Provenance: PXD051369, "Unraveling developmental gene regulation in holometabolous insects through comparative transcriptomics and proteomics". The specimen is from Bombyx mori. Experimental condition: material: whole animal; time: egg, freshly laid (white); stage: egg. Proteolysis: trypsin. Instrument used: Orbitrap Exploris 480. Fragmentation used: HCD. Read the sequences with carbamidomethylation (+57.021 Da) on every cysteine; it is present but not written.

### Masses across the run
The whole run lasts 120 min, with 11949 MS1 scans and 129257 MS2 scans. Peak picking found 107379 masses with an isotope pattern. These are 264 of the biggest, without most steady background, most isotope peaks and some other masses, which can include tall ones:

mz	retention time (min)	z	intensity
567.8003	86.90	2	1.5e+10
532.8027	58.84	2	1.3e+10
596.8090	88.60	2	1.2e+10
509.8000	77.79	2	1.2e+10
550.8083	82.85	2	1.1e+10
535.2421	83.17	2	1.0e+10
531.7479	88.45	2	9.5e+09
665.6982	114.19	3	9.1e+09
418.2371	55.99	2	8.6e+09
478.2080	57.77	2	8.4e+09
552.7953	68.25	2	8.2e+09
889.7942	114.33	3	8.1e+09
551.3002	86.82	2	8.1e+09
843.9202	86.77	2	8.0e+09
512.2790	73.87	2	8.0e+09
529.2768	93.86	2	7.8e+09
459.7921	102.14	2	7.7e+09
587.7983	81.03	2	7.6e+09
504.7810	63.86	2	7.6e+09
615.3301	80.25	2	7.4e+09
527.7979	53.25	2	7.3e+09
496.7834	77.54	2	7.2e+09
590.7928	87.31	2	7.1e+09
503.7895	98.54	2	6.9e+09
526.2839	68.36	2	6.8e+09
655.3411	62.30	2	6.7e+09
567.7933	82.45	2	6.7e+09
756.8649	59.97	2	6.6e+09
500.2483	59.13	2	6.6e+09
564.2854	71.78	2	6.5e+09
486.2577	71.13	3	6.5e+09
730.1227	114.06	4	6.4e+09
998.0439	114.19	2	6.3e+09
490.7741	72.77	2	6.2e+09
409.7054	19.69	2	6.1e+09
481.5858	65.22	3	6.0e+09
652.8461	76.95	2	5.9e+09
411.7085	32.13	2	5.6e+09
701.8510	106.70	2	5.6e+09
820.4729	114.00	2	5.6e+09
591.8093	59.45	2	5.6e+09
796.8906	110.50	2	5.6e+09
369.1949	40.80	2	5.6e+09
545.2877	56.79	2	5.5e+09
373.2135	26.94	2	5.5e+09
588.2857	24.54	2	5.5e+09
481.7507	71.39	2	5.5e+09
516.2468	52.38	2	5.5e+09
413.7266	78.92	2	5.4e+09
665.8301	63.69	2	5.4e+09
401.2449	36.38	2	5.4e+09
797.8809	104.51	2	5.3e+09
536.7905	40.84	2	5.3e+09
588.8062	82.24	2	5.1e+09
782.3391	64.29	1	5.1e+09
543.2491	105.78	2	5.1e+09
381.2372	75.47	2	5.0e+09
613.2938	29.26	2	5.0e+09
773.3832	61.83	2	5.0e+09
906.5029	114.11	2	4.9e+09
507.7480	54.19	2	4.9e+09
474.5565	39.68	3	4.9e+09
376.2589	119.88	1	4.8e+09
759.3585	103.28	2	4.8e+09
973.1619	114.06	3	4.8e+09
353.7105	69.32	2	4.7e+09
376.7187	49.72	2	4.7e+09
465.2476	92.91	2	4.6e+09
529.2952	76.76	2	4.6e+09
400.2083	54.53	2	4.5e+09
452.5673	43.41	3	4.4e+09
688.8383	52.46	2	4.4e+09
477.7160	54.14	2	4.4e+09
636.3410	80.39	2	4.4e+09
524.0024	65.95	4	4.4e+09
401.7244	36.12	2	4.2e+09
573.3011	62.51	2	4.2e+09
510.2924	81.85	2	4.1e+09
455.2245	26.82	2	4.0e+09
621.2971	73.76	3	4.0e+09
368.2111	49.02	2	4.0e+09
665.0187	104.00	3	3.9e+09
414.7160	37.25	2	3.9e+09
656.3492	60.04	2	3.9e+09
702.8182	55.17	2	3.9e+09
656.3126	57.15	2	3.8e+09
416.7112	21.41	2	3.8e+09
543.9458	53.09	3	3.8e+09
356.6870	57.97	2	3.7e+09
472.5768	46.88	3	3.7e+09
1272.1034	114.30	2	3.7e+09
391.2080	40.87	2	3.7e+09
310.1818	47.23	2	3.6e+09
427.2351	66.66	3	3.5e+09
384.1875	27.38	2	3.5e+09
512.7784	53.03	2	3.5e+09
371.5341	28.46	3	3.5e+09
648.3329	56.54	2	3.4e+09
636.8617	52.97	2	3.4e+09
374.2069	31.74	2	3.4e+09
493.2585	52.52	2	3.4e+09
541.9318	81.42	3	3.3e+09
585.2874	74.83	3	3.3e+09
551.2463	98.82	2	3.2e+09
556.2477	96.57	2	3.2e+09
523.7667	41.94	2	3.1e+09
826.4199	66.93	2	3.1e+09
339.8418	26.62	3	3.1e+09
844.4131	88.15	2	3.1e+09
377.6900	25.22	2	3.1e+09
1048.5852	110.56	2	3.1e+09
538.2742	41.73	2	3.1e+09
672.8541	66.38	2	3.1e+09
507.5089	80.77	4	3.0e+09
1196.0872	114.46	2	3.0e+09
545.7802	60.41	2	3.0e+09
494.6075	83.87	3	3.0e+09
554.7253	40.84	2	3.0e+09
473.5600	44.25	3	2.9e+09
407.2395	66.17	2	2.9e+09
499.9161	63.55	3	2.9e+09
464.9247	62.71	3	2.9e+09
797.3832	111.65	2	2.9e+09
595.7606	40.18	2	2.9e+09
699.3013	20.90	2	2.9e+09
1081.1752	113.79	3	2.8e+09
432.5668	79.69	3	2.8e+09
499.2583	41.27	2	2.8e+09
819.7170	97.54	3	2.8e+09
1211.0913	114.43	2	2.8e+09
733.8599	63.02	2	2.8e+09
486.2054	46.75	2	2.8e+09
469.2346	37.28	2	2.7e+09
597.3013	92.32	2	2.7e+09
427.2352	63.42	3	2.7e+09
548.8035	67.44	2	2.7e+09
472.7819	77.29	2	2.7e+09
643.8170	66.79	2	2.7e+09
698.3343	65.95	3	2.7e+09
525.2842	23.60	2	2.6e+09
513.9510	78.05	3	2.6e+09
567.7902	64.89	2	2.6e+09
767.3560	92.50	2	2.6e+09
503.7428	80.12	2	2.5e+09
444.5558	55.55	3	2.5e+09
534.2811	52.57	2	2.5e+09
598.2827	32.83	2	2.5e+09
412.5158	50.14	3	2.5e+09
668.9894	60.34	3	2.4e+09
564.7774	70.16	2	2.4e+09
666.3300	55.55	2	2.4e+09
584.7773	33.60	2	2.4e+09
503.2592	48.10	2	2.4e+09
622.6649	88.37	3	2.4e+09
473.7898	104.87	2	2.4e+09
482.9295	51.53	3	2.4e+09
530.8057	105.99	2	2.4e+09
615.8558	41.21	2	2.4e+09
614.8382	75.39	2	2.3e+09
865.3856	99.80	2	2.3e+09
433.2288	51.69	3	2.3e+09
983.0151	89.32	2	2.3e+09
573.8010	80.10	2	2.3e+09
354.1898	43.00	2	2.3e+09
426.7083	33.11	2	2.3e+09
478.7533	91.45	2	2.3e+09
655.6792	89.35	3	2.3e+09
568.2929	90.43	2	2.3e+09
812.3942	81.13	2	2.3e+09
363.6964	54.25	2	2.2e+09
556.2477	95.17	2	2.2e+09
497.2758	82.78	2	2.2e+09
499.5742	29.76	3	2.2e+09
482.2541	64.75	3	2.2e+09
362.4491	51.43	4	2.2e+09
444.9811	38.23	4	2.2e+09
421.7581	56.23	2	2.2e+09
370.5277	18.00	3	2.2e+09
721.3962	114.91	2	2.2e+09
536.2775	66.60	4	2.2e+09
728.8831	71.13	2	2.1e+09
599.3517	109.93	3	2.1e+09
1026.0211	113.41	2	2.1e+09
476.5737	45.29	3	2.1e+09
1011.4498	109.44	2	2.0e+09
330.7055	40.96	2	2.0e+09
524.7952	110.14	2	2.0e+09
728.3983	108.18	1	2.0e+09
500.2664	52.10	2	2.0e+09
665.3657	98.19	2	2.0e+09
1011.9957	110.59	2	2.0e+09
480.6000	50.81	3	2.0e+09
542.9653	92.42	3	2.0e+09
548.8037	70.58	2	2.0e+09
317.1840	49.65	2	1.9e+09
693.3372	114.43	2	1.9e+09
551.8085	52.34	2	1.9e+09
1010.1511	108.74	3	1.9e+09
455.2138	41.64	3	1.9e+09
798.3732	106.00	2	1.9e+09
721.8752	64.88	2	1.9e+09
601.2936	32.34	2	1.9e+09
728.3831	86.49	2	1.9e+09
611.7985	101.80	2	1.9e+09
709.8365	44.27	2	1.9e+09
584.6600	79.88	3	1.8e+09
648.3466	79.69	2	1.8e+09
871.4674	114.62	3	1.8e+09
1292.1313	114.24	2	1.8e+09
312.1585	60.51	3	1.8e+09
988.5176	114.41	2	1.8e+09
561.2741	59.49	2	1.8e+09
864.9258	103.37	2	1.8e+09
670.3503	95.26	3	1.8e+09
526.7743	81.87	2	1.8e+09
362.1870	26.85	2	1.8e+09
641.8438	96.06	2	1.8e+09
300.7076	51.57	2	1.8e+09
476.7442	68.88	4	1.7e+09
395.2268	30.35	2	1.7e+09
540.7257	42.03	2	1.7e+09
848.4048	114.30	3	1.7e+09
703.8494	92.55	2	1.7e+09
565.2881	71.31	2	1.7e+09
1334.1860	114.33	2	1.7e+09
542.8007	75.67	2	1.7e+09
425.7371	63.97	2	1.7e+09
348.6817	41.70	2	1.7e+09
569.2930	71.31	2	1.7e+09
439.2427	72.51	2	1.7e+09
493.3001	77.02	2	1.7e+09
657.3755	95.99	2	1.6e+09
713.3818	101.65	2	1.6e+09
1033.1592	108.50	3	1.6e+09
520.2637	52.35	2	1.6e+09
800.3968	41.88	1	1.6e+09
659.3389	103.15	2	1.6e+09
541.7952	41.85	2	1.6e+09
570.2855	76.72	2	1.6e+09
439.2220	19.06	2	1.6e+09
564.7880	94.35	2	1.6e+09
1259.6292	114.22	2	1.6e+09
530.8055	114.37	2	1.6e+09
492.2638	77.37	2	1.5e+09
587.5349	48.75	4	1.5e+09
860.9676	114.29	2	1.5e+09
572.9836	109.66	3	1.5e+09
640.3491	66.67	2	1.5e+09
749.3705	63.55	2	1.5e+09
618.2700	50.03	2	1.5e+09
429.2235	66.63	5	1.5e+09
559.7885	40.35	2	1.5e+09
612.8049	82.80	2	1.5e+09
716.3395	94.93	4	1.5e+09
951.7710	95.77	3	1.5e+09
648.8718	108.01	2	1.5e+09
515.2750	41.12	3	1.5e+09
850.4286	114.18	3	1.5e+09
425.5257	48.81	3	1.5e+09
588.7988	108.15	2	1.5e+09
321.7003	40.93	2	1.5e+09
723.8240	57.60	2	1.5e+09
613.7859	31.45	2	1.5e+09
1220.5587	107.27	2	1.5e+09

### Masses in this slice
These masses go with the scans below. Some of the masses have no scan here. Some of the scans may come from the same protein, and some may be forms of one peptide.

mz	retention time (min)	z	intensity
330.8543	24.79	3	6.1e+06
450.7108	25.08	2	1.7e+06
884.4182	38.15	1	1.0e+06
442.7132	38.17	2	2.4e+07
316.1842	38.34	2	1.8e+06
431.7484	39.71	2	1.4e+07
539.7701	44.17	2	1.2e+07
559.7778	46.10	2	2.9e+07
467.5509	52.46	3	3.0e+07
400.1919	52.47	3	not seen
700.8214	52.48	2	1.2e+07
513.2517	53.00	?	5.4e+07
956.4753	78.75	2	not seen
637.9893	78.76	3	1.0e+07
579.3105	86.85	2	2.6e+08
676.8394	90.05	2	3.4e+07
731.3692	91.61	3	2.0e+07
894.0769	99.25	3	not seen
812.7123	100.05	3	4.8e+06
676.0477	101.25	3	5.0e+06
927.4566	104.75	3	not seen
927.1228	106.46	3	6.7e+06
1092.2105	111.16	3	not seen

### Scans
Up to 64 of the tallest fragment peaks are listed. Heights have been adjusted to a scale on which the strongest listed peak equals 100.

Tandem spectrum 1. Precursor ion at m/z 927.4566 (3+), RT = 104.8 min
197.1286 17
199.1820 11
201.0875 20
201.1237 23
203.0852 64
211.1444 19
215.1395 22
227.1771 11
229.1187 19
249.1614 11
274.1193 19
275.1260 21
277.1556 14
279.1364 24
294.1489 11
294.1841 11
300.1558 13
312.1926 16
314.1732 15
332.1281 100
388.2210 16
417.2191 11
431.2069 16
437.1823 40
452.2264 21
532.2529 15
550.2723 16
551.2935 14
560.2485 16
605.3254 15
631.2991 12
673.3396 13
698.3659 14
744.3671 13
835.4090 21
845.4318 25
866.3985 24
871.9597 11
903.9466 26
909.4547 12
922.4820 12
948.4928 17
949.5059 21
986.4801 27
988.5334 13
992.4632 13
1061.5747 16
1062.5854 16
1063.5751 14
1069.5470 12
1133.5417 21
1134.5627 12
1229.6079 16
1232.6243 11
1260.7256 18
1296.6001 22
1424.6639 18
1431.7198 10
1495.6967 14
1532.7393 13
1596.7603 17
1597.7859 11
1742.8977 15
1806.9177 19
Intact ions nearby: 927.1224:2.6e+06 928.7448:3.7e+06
Leading candidate: MAEIADLTGAPITAQYFGNAAIEHM(+15.99)K picked at isotope +1
Confidence in the match: 0.99
Protein: Sterol carrier protein 2 (SCPx, Q2QAJ8)
Annotation: 294.15 [y2+]; 431.21 [y3+]; 560.25 [y4+]; 673.34 [y5+]; 986.48 [y9+]; 1133.54 [y10+]; 1296.60 [y11+]; 1424.66 [y12+]; 1495.70 [y13+]; 1596.76 [y14+]; 1806.92 [y16+]; 903.95 [y16++]; 203.09 [b2+]; 332.13 [b3+]; 744.37 [b7+]; 922.48 [y9-CH4SO+]; 1069.55 [y10-CH4SO+]; 1742.90 [y16-CH4SO+]; 294.18 [int PIT-H2O]; 300.16 [int IAD]; 312.19 [int PIT]; 314.17 [int AEI]

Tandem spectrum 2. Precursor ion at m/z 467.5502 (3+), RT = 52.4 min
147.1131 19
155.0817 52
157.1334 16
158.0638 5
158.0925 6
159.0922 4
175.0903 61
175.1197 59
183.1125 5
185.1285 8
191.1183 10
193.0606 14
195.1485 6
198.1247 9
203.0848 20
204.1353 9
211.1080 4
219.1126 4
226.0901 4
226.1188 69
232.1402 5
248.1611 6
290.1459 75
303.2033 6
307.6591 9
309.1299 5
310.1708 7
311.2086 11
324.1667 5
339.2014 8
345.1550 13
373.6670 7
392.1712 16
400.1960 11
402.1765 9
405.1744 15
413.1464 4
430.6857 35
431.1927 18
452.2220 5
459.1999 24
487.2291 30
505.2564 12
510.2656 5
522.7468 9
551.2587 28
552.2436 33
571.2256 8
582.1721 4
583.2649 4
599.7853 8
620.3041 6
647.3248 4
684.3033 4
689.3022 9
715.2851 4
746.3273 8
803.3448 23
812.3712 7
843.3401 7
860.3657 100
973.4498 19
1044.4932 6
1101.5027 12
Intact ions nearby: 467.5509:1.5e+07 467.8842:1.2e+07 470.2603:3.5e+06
Leading candidate: MAPGALGGGHFDDR
Confidence in the match: 0.99
Protein: Sterol carrier protein 2 (SCPx, Q2QAJ8)
Annotation: 175.12 [y1+]; 290.15 [y2+]; 405.17 [y3+]; 552.24 [y4+]; 689.30 [y5+]; 345.16 [y5++]; 746.33 [y6+]; 373.67 [y6++]; 803.34 [y7+]; 402.18 [y7++]; 860.37 [y8+]; 430.69 [y8++]; 973.45 [y9+]; 487.23 [y9++]; 1044.49 [y10+]; 522.75 [y10++]; 1101.50 [y11+]; 551.26 [y11++]; 599.79 [y12++]; 400.20 [y12+++]; 203.08 [b2+]; 158.09 [y1-NH3+]; 843.34 [y8-NH3+]; 175.09 [a2+]; 155.08 [int PG]; 157.13 [int AL-CO]; 185.13 [int AL]; 226.12 [int APG]; 309.13 [int GGGH]; 339.20 [int PGAL]

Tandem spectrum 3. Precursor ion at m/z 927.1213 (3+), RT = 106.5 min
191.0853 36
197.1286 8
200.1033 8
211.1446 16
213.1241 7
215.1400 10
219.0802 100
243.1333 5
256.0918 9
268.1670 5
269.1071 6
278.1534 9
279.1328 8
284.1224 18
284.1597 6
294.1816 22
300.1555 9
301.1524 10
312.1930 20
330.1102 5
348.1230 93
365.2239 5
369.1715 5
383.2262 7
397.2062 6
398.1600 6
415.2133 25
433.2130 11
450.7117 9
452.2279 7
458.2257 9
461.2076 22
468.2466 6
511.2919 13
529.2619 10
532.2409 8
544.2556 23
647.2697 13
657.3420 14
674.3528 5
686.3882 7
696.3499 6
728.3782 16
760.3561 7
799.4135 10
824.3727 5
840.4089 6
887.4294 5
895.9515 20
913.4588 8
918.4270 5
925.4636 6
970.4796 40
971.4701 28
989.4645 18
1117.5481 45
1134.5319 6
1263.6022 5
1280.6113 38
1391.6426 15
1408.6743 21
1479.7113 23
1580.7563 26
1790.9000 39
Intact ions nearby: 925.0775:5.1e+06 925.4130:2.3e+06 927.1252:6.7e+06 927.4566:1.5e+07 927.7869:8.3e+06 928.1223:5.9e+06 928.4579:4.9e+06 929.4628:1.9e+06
Leading candidate: M(+15.99)AEIADLTGAPITAQYFGNAAIEHMK
Confidence in the match: 0.99
Protein: Sterol carrier protein 2 (SCPx, Q2QAJ8)
Annotation: 278.15 [y2+]; 415.21 [y3+]; 544.26 [y4+]; 657.34 [y5+]; 728.38 [y6+]; 799.41 [y7+]; 913.46 [y8+]; 970.48 [y9+]; 1117.55 [y10+]; 1280.61 [y11+]; 1408.67 [y12+]; 1479.71 [y13+]; 1580.76 [y14+]; 1790.90 [y16+]; 895.95 [y16++]; 219.08 [b2+]; 348.12 [b3+]; 461.21 [b4+]; 532.24 [b5+]; 647.27 [b6+]; 760.36 [b7+]; 918.43 [b9+]; 989.46 [b10+]; 1391.64 [y12-NH3+]; 887.43 [y16-NH3++]; 284.12 [b3-CH4SO+]; 330.11 [b3-H2O+]; 397.21 [b4-CH4SO+]; 468.25 [b5-CH4SO+]; 925.46 [b10-CH4SO+]; 191.09 [a2+]; 433.21 [a4+]; 197.13 [int LT-H2O]; 200.10 [int AQ]; 211.14 [int PI]; 215.14 [int LT]; 243.13 [int EI]; 269.11 [int HM]; 294.18 [int PIT-H2O]; 300.16 [int IAD]; 301.15 [int TAQ]; 312.19 [int PIT]; 511.29 [int PITAQ]; 674.35 [int PITAQY]

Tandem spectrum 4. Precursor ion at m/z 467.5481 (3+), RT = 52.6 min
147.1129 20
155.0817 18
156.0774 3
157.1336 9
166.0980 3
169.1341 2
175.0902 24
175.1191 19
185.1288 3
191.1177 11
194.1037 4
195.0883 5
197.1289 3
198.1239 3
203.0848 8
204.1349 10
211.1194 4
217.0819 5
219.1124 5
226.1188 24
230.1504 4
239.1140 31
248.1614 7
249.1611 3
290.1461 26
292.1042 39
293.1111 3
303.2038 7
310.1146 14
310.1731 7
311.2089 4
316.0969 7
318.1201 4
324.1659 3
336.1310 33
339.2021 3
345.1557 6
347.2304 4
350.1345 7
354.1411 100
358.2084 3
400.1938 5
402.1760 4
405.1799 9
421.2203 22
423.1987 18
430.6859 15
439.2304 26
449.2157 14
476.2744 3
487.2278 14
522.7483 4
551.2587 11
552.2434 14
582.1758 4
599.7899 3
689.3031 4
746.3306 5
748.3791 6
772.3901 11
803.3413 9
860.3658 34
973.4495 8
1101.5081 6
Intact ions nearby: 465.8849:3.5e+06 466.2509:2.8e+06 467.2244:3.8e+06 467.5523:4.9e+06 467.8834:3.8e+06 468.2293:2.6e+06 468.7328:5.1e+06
The same precursor as scan 2 and at about the same time. Shared peaks include scan 2's y8++, y9+, y9++, y10++, y11+, y11++, y12++ and y12+++.
Leading candidate: MAPGALGGGHFDDR
Confidence in the match: 0.90
Protein: Sterol carrier protein 2 (SCPx, Q2QAJ8)
Annotation: 175.12 [y1+]; 290.15 [y2+]; 552.24 [y4+]; 689.30 [y5+]; 345.16 [y5++]; 746.33 [y6+]; 803.34 [y7+]; 402.18 [y7++]; 860.37 [y8+]; 430.69 [y8++]; 973.45 [y9+]; 487.23 [y9++]; 522.75 [y10++]; 1101.51 [y11+]; 551.26 [y11++]; 599.79 [y12++]; 400.19 [y12+++]; 203.08 [b2+]; 175.09 [a2+]; 226.12 [int APG]; 339.20 [int PGAL]

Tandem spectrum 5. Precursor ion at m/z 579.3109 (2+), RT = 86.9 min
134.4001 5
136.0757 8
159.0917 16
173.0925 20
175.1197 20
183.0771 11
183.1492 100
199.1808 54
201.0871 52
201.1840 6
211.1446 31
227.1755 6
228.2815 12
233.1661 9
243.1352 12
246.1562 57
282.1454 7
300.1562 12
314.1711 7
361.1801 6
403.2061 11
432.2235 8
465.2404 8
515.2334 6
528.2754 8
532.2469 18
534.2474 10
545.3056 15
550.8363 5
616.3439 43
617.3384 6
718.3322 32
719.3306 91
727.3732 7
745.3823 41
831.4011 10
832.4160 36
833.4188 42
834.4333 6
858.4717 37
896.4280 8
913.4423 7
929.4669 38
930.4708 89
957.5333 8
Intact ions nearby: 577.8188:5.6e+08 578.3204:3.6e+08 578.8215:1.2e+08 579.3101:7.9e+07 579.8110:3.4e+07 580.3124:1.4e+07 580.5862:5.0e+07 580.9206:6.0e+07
Leading candidate: EAVLEALADAR
Confidence in the match: 0.99
Protein: Sterol carrier protein 2 (SCPx, Q2QAJ8)
Annotation: 175.12 [y1+]; 246.16 [y2+]; 361.18 [y3+]; 432.22 [y4+]; 545.31 [y5+]; 616.34 [y6+]; 745.38 [y7+]; 858.47 [y8+]; 957.53 [y9+]; 201.09 [b2+]; 300.16 [b3+]; 528.28 [y5-NH3+]; 727.37 [y7-H2O+]; 183.08 [b2-H2O+]; 282.15 [b3-H2O+]; 173.09 [a2+]; 314.17 [int LEA]

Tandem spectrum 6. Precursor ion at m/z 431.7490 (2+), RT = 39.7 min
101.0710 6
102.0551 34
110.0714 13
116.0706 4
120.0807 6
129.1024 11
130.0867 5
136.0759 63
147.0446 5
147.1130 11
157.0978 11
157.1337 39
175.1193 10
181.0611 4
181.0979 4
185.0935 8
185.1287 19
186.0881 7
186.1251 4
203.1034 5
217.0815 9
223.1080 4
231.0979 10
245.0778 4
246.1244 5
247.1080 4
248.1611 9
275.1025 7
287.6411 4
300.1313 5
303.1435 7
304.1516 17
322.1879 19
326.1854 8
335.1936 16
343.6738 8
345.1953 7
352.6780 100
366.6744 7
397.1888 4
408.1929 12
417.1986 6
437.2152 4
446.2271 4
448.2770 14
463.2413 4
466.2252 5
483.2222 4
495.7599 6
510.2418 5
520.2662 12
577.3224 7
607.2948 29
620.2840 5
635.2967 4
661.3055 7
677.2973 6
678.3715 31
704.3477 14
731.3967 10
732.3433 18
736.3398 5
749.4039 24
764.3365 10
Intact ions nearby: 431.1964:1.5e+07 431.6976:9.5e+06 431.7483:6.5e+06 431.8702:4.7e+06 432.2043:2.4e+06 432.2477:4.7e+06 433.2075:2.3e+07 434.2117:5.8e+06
Leading candidate: LATELSTK
Confidence in the match: 0.99
Protein: Uncharacterized protein (A0A8R2GBH3)
Annotation: 147.11 [y1+]; 248.16 [y2+]; 335.19 [y3+]; 448.28 [y4+]; 577.32 [y5+]; 678.37 [y6+]; 749.40 [y7+]; 185.13 [b2+]; 129.10 [y1-H2O+]; 130.09 [y1-NH3+]; 731.40 [y7-H2O+]; 157.13 [a2+]; 102.06 [E immonium]

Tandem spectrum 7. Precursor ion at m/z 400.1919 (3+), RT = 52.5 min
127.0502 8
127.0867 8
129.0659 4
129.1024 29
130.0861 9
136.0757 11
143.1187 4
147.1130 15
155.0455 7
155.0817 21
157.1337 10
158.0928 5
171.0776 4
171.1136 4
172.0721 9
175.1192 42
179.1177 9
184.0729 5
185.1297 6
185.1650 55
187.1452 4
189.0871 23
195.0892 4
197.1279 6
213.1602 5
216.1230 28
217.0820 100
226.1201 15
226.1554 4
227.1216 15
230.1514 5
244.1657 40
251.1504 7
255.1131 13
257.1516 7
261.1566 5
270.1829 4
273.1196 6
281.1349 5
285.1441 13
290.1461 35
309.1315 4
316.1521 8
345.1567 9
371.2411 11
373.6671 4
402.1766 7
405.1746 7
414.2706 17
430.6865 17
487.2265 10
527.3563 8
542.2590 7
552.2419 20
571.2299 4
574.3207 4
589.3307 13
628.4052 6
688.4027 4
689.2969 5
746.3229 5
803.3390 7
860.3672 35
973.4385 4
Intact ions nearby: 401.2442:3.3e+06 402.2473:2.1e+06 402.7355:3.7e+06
Against scan 4, this peptide measures about 202.07 Da lighter. Recurring here: scan 4's y5++, y6+, y7+, y7++, y8+, y8++, y9+ and y9++.
Leading candidate: PGALGGGHFDDR
Confidence in the match: 0.99
Protein: Sterol carrier protein 2 (SCPx, Q2QAJ8)
Annotation: 175.12 [y1+]; 290.15 [y2+]; 405.17 [y3+]; 552.24 [y4+]; 689.30 [y5+]; 345.16 [y5++]; 746.32 [y6+]; 373.67 [y6++]; 803.34 [y7+]; 402.18 [y7++]; 860.37 [y8+]; 430.69 [y8++]; 973.44 [y9+]; 487.23 [y9++]; 155.08 [b2+]; 226.12 [b3+]; 158.09 [y1-NH3+]; 273.12 [y2-NH3+]; 542.26 [y11-H2O++]; 127.09 [a2+]; 172.07 [int GGG]; 309.13 [int GGGH]

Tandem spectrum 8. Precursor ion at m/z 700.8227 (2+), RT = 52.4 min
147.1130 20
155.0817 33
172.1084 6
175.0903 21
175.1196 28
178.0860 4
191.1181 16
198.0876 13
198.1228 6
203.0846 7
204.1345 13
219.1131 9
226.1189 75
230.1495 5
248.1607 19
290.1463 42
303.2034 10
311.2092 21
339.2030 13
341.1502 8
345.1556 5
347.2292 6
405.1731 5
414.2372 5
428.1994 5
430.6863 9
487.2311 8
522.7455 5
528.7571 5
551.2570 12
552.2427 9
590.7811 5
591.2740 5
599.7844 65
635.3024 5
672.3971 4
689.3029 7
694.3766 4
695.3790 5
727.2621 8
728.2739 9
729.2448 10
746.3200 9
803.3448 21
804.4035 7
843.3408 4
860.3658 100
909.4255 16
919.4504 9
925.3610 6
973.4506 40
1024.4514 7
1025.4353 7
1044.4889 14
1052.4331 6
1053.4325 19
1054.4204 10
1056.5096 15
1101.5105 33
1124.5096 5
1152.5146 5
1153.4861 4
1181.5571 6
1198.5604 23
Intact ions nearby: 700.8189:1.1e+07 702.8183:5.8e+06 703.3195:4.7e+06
The same neutral mass as scan 2, in a different charge state and at about the same time. The peaks in common include that scan's y8++, y9+, y9++, y10+, y10++, y11+, y11++ and y12++.
Leading candidate: MAPGALGGGHFDDR
Confidence in the match: 0.99
Protein: Sterol carrier protein 2 (SCPx, Q2QAJ8)
Annotation: 175.12 [y1+]; 290.15 [y2+]; 405.17 [y3+]; 552.24 [y4+]; 689.30 [y5+]; 746.32 [y6+]; 803.34 [y7+]; 860.37 [y8+]; 430.69 [y8++]; 973.45 [y9+]; 487.23 [y9++]; 1044.49 [y10+]; 522.75 [y10++]; 1101.51 [y11+]; 551.26 [y11++]; 1198.56 [y12+]; 599.78 [y12++]; 635.30 [y13++]; 203.08 [b2+]; 428.20 [b5+]; 843.34 [y8-NH3+]; 590.78 [y12-H2O++]; 591.27 [y12-NH3++]; 175.09 [a2+]; 155.08 [int PG]; 226.12 [int APG]; 339.20 [int PGAL]

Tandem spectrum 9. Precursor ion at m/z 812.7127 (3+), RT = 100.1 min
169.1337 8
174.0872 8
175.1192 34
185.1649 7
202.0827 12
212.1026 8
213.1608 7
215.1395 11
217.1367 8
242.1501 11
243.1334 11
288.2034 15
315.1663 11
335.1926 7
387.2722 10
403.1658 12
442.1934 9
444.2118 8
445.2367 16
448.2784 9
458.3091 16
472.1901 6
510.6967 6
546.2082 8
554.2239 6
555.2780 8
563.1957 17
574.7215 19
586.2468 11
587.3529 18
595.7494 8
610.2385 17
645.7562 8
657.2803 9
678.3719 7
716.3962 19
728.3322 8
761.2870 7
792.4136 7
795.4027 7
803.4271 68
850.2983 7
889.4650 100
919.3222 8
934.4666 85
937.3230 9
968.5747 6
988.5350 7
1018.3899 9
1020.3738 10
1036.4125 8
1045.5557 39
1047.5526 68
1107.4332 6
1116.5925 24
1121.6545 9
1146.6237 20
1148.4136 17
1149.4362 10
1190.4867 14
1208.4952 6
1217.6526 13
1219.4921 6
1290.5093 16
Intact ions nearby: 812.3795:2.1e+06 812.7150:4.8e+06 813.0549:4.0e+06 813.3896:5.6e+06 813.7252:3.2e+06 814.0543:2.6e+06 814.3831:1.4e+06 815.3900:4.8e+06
Leading candidate: LECCPTSDGAGAAVLMSEEAVIR
Confidence in the match: 0.99
Protein: Sterol carrier protein 2 (SCPx, Q2QAJ8)
Annotation: 175.12 [y1+]; 288.20 [y2+]; 387.27 [y3+]; 458.31 [y4+]; 587.35 [y5+]; 716.40 [y6+]; 803.43 [y7+]; 934.47 [y8+]; 1047.55 [y9+]; 1146.62 [y10+]; 1217.65 [y11+]; 243.13 [b2+]; 403.17 [b3+]; 563.20 [b4+]; 1020.37 [b9+]; 1290.51 [b13+]; 215.14 [a2+]; 185.16 [int VL-CO]; 213.16 [int VL]; 242.15 [int AAV]

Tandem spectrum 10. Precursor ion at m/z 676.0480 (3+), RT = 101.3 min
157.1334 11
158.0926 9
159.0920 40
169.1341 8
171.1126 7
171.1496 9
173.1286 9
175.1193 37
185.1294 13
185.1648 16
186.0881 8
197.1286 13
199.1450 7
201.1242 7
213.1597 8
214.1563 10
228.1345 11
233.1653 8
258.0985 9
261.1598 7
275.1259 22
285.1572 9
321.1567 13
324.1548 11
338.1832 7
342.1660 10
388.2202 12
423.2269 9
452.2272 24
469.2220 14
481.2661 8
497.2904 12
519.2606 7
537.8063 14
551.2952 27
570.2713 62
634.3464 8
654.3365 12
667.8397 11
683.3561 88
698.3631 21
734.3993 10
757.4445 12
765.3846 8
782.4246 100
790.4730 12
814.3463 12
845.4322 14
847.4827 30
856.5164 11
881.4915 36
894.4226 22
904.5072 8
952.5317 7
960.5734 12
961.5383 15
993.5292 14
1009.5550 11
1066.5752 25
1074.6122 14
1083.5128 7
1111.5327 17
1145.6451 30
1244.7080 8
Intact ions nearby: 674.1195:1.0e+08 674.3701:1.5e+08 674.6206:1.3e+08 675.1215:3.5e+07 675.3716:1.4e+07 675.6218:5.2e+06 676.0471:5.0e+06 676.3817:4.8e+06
Leading candidate: IALQHNLGLGGAVVITMYR
Confidence in the match: 0.99
Protein: Sterol carrier protein 2 (SCPx, Q2QAJ8)
Annotation: 175.12 [y1+]; 338.18 [y2+]; 469.22 [y3+]; 570.27 [y4+]; 683.36 [y5+]; 782.42 [y6+]; 881.49 [y7+]; 952.53 [y8+]; 1009.56 [y9+]; 1066.58 [y10+]; 185.13 [b2+]; 847.48 [b8+]; 960.57 [b9+]; 1074.61 [b11+]; 537.81 [b11++]; 1145.65 [b12+]; 1244.71 [b13+]; 158.09 [y1-NH3+]; 321.16 [y2-NH3+]; 157.13 [a2+]; 171.11 [int LG]; 171.15 [int VV-CO]; 185.16 [int VI-CO]; 186.09 [int GGA]; 199.15 [int VV]; 213.16 [int VI]; 228.13 [int NL]; 285.16 [int NLG]

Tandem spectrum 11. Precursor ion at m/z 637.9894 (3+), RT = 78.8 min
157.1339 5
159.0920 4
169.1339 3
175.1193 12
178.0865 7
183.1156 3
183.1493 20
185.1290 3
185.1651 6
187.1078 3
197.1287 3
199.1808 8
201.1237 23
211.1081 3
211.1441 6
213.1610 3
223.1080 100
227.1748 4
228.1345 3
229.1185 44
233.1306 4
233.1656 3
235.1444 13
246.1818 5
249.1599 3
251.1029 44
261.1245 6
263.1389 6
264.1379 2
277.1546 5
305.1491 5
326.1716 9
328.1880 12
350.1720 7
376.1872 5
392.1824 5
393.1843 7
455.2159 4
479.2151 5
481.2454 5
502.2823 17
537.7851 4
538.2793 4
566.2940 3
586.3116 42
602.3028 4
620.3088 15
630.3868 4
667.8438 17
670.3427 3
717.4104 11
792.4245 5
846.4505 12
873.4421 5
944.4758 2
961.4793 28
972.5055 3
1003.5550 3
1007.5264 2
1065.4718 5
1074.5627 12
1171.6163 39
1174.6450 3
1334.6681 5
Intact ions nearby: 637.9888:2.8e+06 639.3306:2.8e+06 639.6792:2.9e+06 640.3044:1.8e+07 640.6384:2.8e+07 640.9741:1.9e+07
Leading candidate: SYVEVYPIDESKPVMR
Confidence in the match: 0.99
Protein: Uncharacterized protein (A0A8R2GBH3)
Annotation: 175.12 [y1+]; 502.28 [y4+]; 717.41 [y6+]; 846.45 [y7+]; 961.48 [y8+]; 481.25 [y8++]; 1074.56 [y9+]; 537.79 [y9++]; 1171.62 [y10+]; 586.31 [y10++]; 1334.67 [y11+]; 667.84 [y11++]; 251.10 [b2+]; 350.17 [b3+]; 479.22 [b4+]; 223.11 [a2+]; 169.13 [int PV-CO]; 183.15 [int PI-CO]; 197.13 [int PV]; 201.12 [int VE-CO]; 211.11 [int VE-H2O]; 211.14 [int PI]; 229.12 [int VE]; 233.13 [int YP-CO]; 235.14 [int YV-CO]; 261.12 [int YP]; 263.14 [int YV]; 326.17 [int PID]; 328.19 [int VEV]; 392.18 [int YVE]; 455.22 [int PIDE]; 670.34 [int PIDESK]

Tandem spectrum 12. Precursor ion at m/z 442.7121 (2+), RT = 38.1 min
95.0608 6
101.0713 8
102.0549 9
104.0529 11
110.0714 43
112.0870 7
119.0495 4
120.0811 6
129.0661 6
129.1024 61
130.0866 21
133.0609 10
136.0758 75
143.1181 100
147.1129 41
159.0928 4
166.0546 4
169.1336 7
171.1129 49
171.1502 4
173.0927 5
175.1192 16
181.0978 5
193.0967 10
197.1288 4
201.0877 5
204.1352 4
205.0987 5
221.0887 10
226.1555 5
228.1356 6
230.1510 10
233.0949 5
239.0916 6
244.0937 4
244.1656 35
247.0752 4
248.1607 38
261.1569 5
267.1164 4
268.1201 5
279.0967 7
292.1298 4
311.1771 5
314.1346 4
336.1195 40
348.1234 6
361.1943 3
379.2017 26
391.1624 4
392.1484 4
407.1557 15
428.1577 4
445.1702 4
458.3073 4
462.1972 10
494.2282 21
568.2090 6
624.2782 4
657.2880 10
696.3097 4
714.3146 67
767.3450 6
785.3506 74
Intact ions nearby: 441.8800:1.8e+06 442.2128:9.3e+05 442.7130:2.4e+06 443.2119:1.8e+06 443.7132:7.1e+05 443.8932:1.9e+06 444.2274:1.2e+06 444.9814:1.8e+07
Leading candidate: VAGYDMTK
Confidence in the match: 0.99
Protein: Sterol carrier protein 2 (SCPx, Q2QAJ8)
Annotation: 147.11 [y1+]; 248.16 [y2+]; 379.20 [y3+]; 494.23 [y4+]; 657.29 [y5+]; 714.31 [y6+]; 785.35 [y7+]; 171.11 [b2+]; 228.14 [b3+]; 129.10 [y1-H2O+]; 130.09 [y1-NH3+]; 230.15 [y2-H2O+]; 361.19 [y3-H2O+]; 696.31 [y6-H2O+]; 767.35 [y7-H2O+]; 143.12 [a2+]; 101.07 [int AG-CO]; 129.07 [int AG]; 205.10 [int MT-CO]; 233.09 [int MT]; 247.08 [int DM]; 279.10 [int YD]; 292.13 [int AGY]; 336.12 [int GYD]; 348.12 [int DMT]; 407.16 [int AGYD]; 104.05 [M immonium]; 136.08 [Y immonium]

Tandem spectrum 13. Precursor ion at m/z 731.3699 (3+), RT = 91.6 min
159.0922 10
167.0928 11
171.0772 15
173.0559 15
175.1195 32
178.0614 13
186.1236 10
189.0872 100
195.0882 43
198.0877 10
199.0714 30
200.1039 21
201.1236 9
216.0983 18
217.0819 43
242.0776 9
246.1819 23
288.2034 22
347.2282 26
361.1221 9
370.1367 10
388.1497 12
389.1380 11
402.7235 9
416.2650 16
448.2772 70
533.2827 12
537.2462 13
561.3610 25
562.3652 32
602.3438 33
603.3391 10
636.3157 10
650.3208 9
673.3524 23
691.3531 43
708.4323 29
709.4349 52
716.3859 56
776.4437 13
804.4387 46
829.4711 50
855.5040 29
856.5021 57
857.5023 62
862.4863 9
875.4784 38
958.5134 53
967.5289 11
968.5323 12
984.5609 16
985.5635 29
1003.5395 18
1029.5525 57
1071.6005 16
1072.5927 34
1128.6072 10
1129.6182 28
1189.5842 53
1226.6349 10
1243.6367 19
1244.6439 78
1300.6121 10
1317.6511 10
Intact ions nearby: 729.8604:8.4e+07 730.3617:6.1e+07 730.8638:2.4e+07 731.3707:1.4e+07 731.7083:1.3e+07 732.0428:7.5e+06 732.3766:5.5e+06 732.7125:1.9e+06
Leading candidate: GHPLGATGLAQCAELNWQLR
Confidence in the match: 0.99
Protein: Sterol carrier protein 2 (SCPx, Q2QAJ8)
Annotation: 175.12 [y1+]; 288.20 [y2+]; 416.27 [y3+]; 602.34 [y4+]; 716.39 [y5+]; 829.47 [y6+]; 958.51 [y7+]; 1029.55 [y8+]; 1189.58 [y9+]; 1317.65 [y10+]; 195.09 [b2+]; 533.28 [b6+]; 691.35 [b8+]; 804.44 [b9+]; 402.72 [b9++]; 875.48 [b10+]; 1003.54 [b11+]; 1300.61 [y10-NH3+]; 650.32 [y10-H2O++]; 167.09 [a2+]; 776.44 [a9+]; 361.12 [int CAE]; 159.09 [W immonium]

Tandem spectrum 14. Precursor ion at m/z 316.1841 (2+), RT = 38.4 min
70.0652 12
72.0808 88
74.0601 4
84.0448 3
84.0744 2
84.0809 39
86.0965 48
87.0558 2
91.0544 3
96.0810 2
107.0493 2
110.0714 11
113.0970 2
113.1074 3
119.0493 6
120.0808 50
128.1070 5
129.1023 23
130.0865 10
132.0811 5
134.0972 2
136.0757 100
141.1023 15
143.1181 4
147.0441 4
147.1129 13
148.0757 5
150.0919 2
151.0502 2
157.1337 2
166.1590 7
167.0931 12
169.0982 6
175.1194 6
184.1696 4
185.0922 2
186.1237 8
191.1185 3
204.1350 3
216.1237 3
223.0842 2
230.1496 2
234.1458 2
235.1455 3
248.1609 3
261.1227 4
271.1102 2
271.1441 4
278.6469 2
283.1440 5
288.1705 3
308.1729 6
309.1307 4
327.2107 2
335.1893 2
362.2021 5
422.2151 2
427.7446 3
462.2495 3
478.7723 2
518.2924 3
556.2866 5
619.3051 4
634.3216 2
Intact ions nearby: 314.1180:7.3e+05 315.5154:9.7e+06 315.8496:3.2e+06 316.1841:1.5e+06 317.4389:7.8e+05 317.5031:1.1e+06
Leading candidate: not identified

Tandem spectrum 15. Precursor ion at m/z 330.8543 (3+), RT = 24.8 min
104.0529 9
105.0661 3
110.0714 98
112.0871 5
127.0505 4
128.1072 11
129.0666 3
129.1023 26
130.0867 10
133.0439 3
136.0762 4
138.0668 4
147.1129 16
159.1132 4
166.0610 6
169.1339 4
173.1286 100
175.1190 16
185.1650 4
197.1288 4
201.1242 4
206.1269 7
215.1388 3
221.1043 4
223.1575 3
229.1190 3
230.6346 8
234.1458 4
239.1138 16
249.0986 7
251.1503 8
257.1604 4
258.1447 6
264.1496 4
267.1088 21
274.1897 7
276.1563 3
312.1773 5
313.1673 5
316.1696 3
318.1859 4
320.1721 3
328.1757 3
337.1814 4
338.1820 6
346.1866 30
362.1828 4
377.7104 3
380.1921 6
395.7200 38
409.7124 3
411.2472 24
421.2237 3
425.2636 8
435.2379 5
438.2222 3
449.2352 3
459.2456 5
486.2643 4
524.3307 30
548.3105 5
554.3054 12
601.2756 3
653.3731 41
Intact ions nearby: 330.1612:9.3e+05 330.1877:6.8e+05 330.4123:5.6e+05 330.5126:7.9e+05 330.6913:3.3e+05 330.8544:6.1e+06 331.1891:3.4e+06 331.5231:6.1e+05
Leading candidate: SIHEIHRV
Confidence in the match: 0.99
Protein: Uncharacterized protein (A0A8R2GBH3)
Annotation: 274.19 [y2+]; 411.25 [y3+]; 206.13 [y3++]; 524.33 [y4+]; 653.37 [y5+]; 395.72 [y6++]; 264.15 [y6+++]; 201.12 [b2+]; 338.18 [b3+]; 257.16 [y2-NH3+]; 318.19 [y5-H2O++]; 320.17 [b3-H2O+]; 173.13 [a2+]; 223.16 [int IH-CO]; 239.11 [int HE-CO]; 249.10 [int HE-H2O]; 251.15 [int IH]; 267.11 [int HE]; 362.18 [int IHE-H2O]; 380.19 [int IHE]; 110.07 [H immonium]; 112.09 [R-NH3 immonium]

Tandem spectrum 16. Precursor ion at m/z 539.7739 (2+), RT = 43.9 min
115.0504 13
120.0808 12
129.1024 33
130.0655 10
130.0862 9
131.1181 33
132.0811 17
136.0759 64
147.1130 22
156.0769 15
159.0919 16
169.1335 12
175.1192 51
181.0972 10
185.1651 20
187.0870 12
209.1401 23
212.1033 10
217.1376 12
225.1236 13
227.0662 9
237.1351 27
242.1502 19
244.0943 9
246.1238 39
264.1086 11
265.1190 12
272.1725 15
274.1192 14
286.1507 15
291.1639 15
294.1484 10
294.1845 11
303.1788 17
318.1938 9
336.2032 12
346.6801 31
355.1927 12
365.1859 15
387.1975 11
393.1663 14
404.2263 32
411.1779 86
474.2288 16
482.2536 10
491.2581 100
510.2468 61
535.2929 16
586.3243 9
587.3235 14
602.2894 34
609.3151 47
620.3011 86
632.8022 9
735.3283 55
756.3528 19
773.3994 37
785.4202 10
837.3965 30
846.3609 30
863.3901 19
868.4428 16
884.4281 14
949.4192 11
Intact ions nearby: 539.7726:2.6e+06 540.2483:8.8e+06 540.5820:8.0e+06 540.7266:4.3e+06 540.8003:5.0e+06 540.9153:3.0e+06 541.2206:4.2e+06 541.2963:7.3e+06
Leading candidate: IQGNMGLAM(+15.99)K
Confidence in the match: 0.90
Protein: Sterol carrier protein 2 (SCPx, Q2QAJ8)
Annotation: 147.11 [y1+]; 294.15 [y2+]; 365.19 [y3+]; 535.29 [y5+]; 837.40 [y8+]; 242.15 [b2+]; 129.10 [y1-H2O+]; 130.09 [y1-NH3+]; 773.40 [y8-CH4SO+]; 225.12 [b2-NH3+]
Apparently also in the isolation window: SWHVVM(+15.99)QDESTQR, charge 3, m/z 540.25; its peaks: 175.12 [y1+]; 274.12 [b2+]; 303.18 [y2+]; 404.23 [y3+]; 411.18 [b3+]; 491.26 [y4+]; 510.25 [b4+]; 609.32 [b5+]; 620.30 [y5+]; 735.33 [y6+]; 756.35 [b6+]; 863.39 [y7+]

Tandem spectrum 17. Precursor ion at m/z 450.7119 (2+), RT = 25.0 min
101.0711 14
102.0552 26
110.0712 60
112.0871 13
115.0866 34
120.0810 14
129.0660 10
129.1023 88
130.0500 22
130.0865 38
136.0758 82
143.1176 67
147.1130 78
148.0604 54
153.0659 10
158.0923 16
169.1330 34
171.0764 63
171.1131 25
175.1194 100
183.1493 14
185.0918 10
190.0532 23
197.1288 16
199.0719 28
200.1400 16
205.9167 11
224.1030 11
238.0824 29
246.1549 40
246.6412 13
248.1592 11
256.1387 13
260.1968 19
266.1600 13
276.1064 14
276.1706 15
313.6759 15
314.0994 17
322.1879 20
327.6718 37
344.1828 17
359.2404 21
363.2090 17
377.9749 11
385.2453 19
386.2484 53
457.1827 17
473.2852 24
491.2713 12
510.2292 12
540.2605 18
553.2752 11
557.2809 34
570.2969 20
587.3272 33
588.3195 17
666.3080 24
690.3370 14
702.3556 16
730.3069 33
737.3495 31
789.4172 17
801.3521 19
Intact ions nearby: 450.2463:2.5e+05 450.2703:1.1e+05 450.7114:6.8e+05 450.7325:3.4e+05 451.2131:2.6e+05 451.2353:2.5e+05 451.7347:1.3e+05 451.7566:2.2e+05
Against scan 12, this peptide measures about 16.00 Da heavier. Recurring here: scan 12's b2+, y1+ and y2+. Moved by the same mass: scan 12's y4+ to 510.23, y6+ to 730.31, y7+ to 801.35.
Leading candidate: VAGYDM(+15.99)TK
Confidence in the match: 0.98
Protein: Sterol carrier protein 2 (SCPx, Q2QAJ8)
Annotation: 147.11 [y1+]; 248.16 [y2+]; 510.23 [y4+]; 730.31 [y6+]; 801.35 [y7+]; 171.11 [b2+]; 129.10 [y1-H2O+]; 130.09 [y1-NH3+]; 666.31 [y6-CH4SO+]; 737.35 [y7-CH4SO+]; 143.12 [a2+]; 200.14 [a3+]; 136.08 [Y immonium]

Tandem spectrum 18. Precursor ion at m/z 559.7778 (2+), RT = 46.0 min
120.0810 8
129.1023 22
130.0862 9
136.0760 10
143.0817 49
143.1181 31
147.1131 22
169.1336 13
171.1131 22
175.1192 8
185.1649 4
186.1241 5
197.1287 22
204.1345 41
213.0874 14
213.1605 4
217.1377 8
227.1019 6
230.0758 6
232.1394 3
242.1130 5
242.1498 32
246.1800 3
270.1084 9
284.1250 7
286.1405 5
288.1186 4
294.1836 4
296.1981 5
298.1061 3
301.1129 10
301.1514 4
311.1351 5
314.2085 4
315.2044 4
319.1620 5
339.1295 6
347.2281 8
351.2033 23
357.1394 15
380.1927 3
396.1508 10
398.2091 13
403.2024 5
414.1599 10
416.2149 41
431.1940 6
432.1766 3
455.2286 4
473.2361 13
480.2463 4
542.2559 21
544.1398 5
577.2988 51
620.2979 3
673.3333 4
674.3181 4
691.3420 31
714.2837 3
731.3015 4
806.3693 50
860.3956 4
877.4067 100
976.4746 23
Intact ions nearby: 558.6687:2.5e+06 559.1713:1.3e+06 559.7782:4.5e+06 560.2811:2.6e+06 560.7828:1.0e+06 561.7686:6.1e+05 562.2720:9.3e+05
Leading candidate: AAVADNPEGFK
Confidence in the match: 0.99
Protein: Sterol carrier protein 2 (SCPx, Q2QAJ8)
Annotation: 147.11 [y1+]; 294.18 [y2+]; 351.20 [y3+]; 480.25 [y4+]; 577.30 [y5+]; 691.34 [y6+]; 806.37 [y7+]; 877.41 [y8+]; 976.47 [y9+]; 143.08 [b2+]; 242.15 [b3+]; 542.26 [b6+]; 129.10 [y1-H2O+]; 130.09 [y1-NH3+]; 673.33 [y6-H2O+]; 674.32 [y6-NH3+]; 143.12 [int AV-CO]; 171.11 [int AV]; 227.10 [int PE]; 230.08 [int DN]; 284.13 [int PEG]; 286.14 [int VAD]; 301.11 [int ADN]; 431.19 [int PEGF]; 120.08 [F immonium]

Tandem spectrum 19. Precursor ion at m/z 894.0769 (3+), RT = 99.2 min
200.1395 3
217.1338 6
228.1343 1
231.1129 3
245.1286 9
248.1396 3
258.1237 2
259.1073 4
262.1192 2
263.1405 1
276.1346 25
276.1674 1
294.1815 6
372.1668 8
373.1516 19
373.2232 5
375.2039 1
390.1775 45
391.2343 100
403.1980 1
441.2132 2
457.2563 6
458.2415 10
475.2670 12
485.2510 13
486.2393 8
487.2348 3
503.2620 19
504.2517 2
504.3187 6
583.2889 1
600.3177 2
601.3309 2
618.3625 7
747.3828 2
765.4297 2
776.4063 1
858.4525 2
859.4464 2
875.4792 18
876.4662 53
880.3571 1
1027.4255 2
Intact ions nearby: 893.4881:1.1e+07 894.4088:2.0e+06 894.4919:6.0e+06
Leading candidate: IKYDDIQQAVCGYVFGDSTCGQR
Confidence in the match: 0.60
Not ruled out: other, probability 0.40
Protein: Sterol carrier protein 2 (SCPx, Q2QAJ8), if the peptide is right
Annotation: 880.36 [y8+]; 1027.43 [y9+]; 858.45 [b7-H2O+]

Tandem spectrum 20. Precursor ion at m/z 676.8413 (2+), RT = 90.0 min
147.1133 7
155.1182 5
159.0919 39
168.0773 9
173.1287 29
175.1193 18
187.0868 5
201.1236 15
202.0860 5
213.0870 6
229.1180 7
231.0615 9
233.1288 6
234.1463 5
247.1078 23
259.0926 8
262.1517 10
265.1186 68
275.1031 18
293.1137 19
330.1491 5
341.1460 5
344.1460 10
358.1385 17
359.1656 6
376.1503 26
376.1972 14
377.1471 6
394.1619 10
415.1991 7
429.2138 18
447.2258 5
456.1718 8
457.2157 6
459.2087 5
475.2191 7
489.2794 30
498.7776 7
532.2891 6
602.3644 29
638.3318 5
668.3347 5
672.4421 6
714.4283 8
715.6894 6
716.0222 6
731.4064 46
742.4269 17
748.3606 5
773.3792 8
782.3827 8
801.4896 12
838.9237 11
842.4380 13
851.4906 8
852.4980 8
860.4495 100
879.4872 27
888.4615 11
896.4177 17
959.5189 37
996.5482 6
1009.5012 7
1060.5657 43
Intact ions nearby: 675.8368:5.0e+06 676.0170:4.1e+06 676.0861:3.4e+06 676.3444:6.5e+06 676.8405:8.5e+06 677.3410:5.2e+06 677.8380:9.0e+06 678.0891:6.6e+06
Leading candidate: EYTVEEILNSR
Confidence in the match: 0.99
Protein: Sterol carrier protein 2 (SCPx, Q2QAJ8)
Annotation: 175.12 [y1+]; 262.15 [y2+]; 376.20 [y3+]; 489.28 [y4+]; 602.36 [y5+]; 731.41 [y6+]; 860.45 [y7+]; 959.52 [y8+]; 1060.57 [y9+]; 293.11 [b2+]; 394.16 [b3+]; 359.17 [y3-NH3+]; 842.44 [y7-H2O+]; 275.10 [b2-H2O+]; 376.15 [b3-H2O+]; 475.22 [b4-H2O+]; 265.12 [a2+]; 173.13 [int TV-CO]; 201.12 [int TV]; 229.12 [int VE]; 259.09 [int EE]; 459.21 [int TVEE]

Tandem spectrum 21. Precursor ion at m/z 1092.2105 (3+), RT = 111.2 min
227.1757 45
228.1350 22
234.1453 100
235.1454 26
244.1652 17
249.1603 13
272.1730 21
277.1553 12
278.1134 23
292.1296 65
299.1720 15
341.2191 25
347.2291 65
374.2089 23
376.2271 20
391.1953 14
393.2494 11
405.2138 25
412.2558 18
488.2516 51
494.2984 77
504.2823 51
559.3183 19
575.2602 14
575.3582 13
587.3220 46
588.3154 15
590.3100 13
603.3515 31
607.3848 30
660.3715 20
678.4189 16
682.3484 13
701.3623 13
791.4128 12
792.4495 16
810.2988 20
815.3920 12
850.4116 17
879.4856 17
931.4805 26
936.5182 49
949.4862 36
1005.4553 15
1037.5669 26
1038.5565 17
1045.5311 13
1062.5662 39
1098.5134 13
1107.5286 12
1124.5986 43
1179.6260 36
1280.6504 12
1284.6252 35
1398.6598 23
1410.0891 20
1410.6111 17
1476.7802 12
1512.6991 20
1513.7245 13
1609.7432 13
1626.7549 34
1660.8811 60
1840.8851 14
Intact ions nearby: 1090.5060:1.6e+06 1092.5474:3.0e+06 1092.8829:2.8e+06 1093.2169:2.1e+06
Leading candidate: VLYQVGMTGIPIYNVNNNCSTGSNALFLSK
Confidence in the match: 0.99
Protein: Sterol carrier protein 2 (SCPx, Q2QAJ8)
Annotation: 234.15 [y2+]; 347.23 [y3+]; 494.30 [y4+]; 607.38 [y5+]; 678.42 [y6+]; 879.49 [y8+]; 936.52 [y9+]; 1037.57 [y10+]; 1124.60 [y11+]; 1284.63 [y12+]; 1398.66 [y13+]; 1512.70 [y14+]; 1626.75 [y15+]; 376.23 [b3+]; 504.28 [b4+]; 603.35 [b5+]; 660.37 [b6+]; 791.41 [b7+]; 949.49 [b9+]; 1062.57 [b10+]; 1609.74 [y15-NH3+]; 1098.51 [y20-NH3++]; 931.48 [b9-H2O+]; 1045.53 [b10-NH3+]; 575.36 [a5+]; 228.14 [int QV]; 249.16 [int LY-CO]; 277.16 [int LY]; 278.11 [int YN]; 292.13 [int YQ]; 299.17 [int NAL]; 374.21 [int PIY]; 391.20 [int YQV]; 405.21 [int LYQ]; 488.25 [int PIYN]; 587.32 [int PIYNV]; 701.36 [int PIYNVN]

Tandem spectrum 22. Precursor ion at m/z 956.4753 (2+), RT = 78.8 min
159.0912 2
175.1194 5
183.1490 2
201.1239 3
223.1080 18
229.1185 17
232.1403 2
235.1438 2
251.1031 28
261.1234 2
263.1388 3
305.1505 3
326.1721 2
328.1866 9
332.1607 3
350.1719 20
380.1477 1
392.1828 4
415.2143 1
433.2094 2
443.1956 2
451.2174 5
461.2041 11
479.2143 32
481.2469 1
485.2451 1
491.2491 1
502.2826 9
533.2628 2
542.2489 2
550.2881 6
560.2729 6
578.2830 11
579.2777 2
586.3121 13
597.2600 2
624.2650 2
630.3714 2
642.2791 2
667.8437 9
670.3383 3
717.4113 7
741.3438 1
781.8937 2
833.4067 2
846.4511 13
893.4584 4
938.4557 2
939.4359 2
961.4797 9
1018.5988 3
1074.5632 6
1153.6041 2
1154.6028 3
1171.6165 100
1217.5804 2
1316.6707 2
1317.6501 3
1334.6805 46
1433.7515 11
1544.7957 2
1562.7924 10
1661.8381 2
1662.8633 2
Same neutral mass as scan 11, in a different charge state and at about the same time. Shared peaks include that scan's y7+, y8+, y8++, y9+, y10+, y10++, y11+ and y11++.
Leading candidate: SYVEVYPIDESKPVMR
Confidence in the match: 0.90
Protein: Uncharacterized protein (A0A8R2GBH3)
Annotation: 175.12 [y1+]; 502.28 [y4+]; 630.37 [y5+]; 717.41 [y6+]; 846.45 [y7+]; 961.48 [y8+]; 481.25 [y8++]; 1074.56 [y9+]; 1171.62 [y10+]; 586.31 [y10++]; 1334.68 [y11+]; 667.84 [y11++]; 1433.75 [y12+]; 1562.79 [y13+]; 781.89 [y13++]; 251.10 [b2+]; 350.17 [b3+]; 479.21 [b4+]; 578.28 [b5+]; 741.34 [b6+]; 1153.60 [y10-H2O+]; 1316.67 [y11-H2O+]; 1317.65 [y11-NH3+]; 332.16 [b3-H2O+]; 461.20 [b4-H2O+]; 560.27 [b5-H2O+]; 223.11 [a2+]; 451.22 [a4+]; 550.29 [a5+]; 201.12 [int VE-CO]; 229.12 [int VE]; 235.14 [int YV-CO]; 261.12 [int YP]; 263.14 [int YV]; 326.17 [int PID]; 328.19 [int VEV]; 392.18 [int YVE]; 491.25 [int YVEV]; 542.25 [int PIDES]; 670.34 [int PIDESK]

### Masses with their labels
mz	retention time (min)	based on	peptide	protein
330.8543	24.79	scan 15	SIHEIHRV	Uncharacterized protein (A0A8R2GBH3)
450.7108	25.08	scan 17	VAGYDM(+15.99)TK	SCPx
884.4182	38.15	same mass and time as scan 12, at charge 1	VAGYDMTK	SCPx
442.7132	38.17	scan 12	VAGYDMTK	SCPx
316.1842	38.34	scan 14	unassigned	-
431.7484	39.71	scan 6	LATELSTK	Uncharacterized protein (A0A8R2GBH3)
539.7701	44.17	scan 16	IQGNMGLAM(+15.99)K	SCPx
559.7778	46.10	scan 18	AAVADNPEGFK	SCPx
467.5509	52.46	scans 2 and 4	MAPGALGGGHFDDR	SCPx
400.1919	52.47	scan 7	PGALGGGHFDDR	SCPx
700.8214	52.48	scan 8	MAPGALGGGHFDDR	SCPx
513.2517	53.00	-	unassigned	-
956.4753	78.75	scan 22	SYVEVYPIDESKPVMR	Uncharacterized protein (A0A8R2GBH3)
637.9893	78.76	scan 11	SYVEVYPIDESKPVMR	Uncharacterized protein (A0A8R2GBH3)
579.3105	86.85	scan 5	EAVLEALADAR	SCPx
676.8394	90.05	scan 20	EYTVEEILNSR	SCPx
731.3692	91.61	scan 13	GHPLGATGLAQCAELNWQLR	SCPx
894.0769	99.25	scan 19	IKYDDIQQAVCGYVFGDSTCGQR (uncertain)	SCPx, if the peptide is right
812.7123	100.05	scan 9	LECCPTSDGAGAAVLMSEEAVIR	SCPx
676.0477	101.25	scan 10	IALQHNLGLGGAVVITMYR	SCPx
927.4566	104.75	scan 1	MAEIADLTGAPITAQYFGNAAIEHM(+15.99)K picked at isotope +1	SCPx
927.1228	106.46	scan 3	M(+15.99)AEIADLTGAPITAQYFGNAAIEHMK	SCPx
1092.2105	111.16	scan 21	VLYQVGMTGIPIYNVNNNCSTGSNALFLSK	SCPx

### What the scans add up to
- Scans 1, 2, 3, 4, 5, 7, 8, 9, 10, 12, 13, 16, 17, 18, 20 and 21: 12 peptides of Sterol carrier protein 2 (SCPx, Q2QAJ8). These scans cover residues 30-40, 64-93, 112-125, 136-161, 192-202, 211-233, 264-271, 343-362, 375-393, 405-415 and 508-517 of its 536 residues. Scan 19 may belong here too.
- Scans 6, 11, 15 and 22: 3 peptides of Uncharacterized protein (A0A8R2GBH3). These scans cover residues 67-74, 94-109 and 128-135 of its 1704 residues.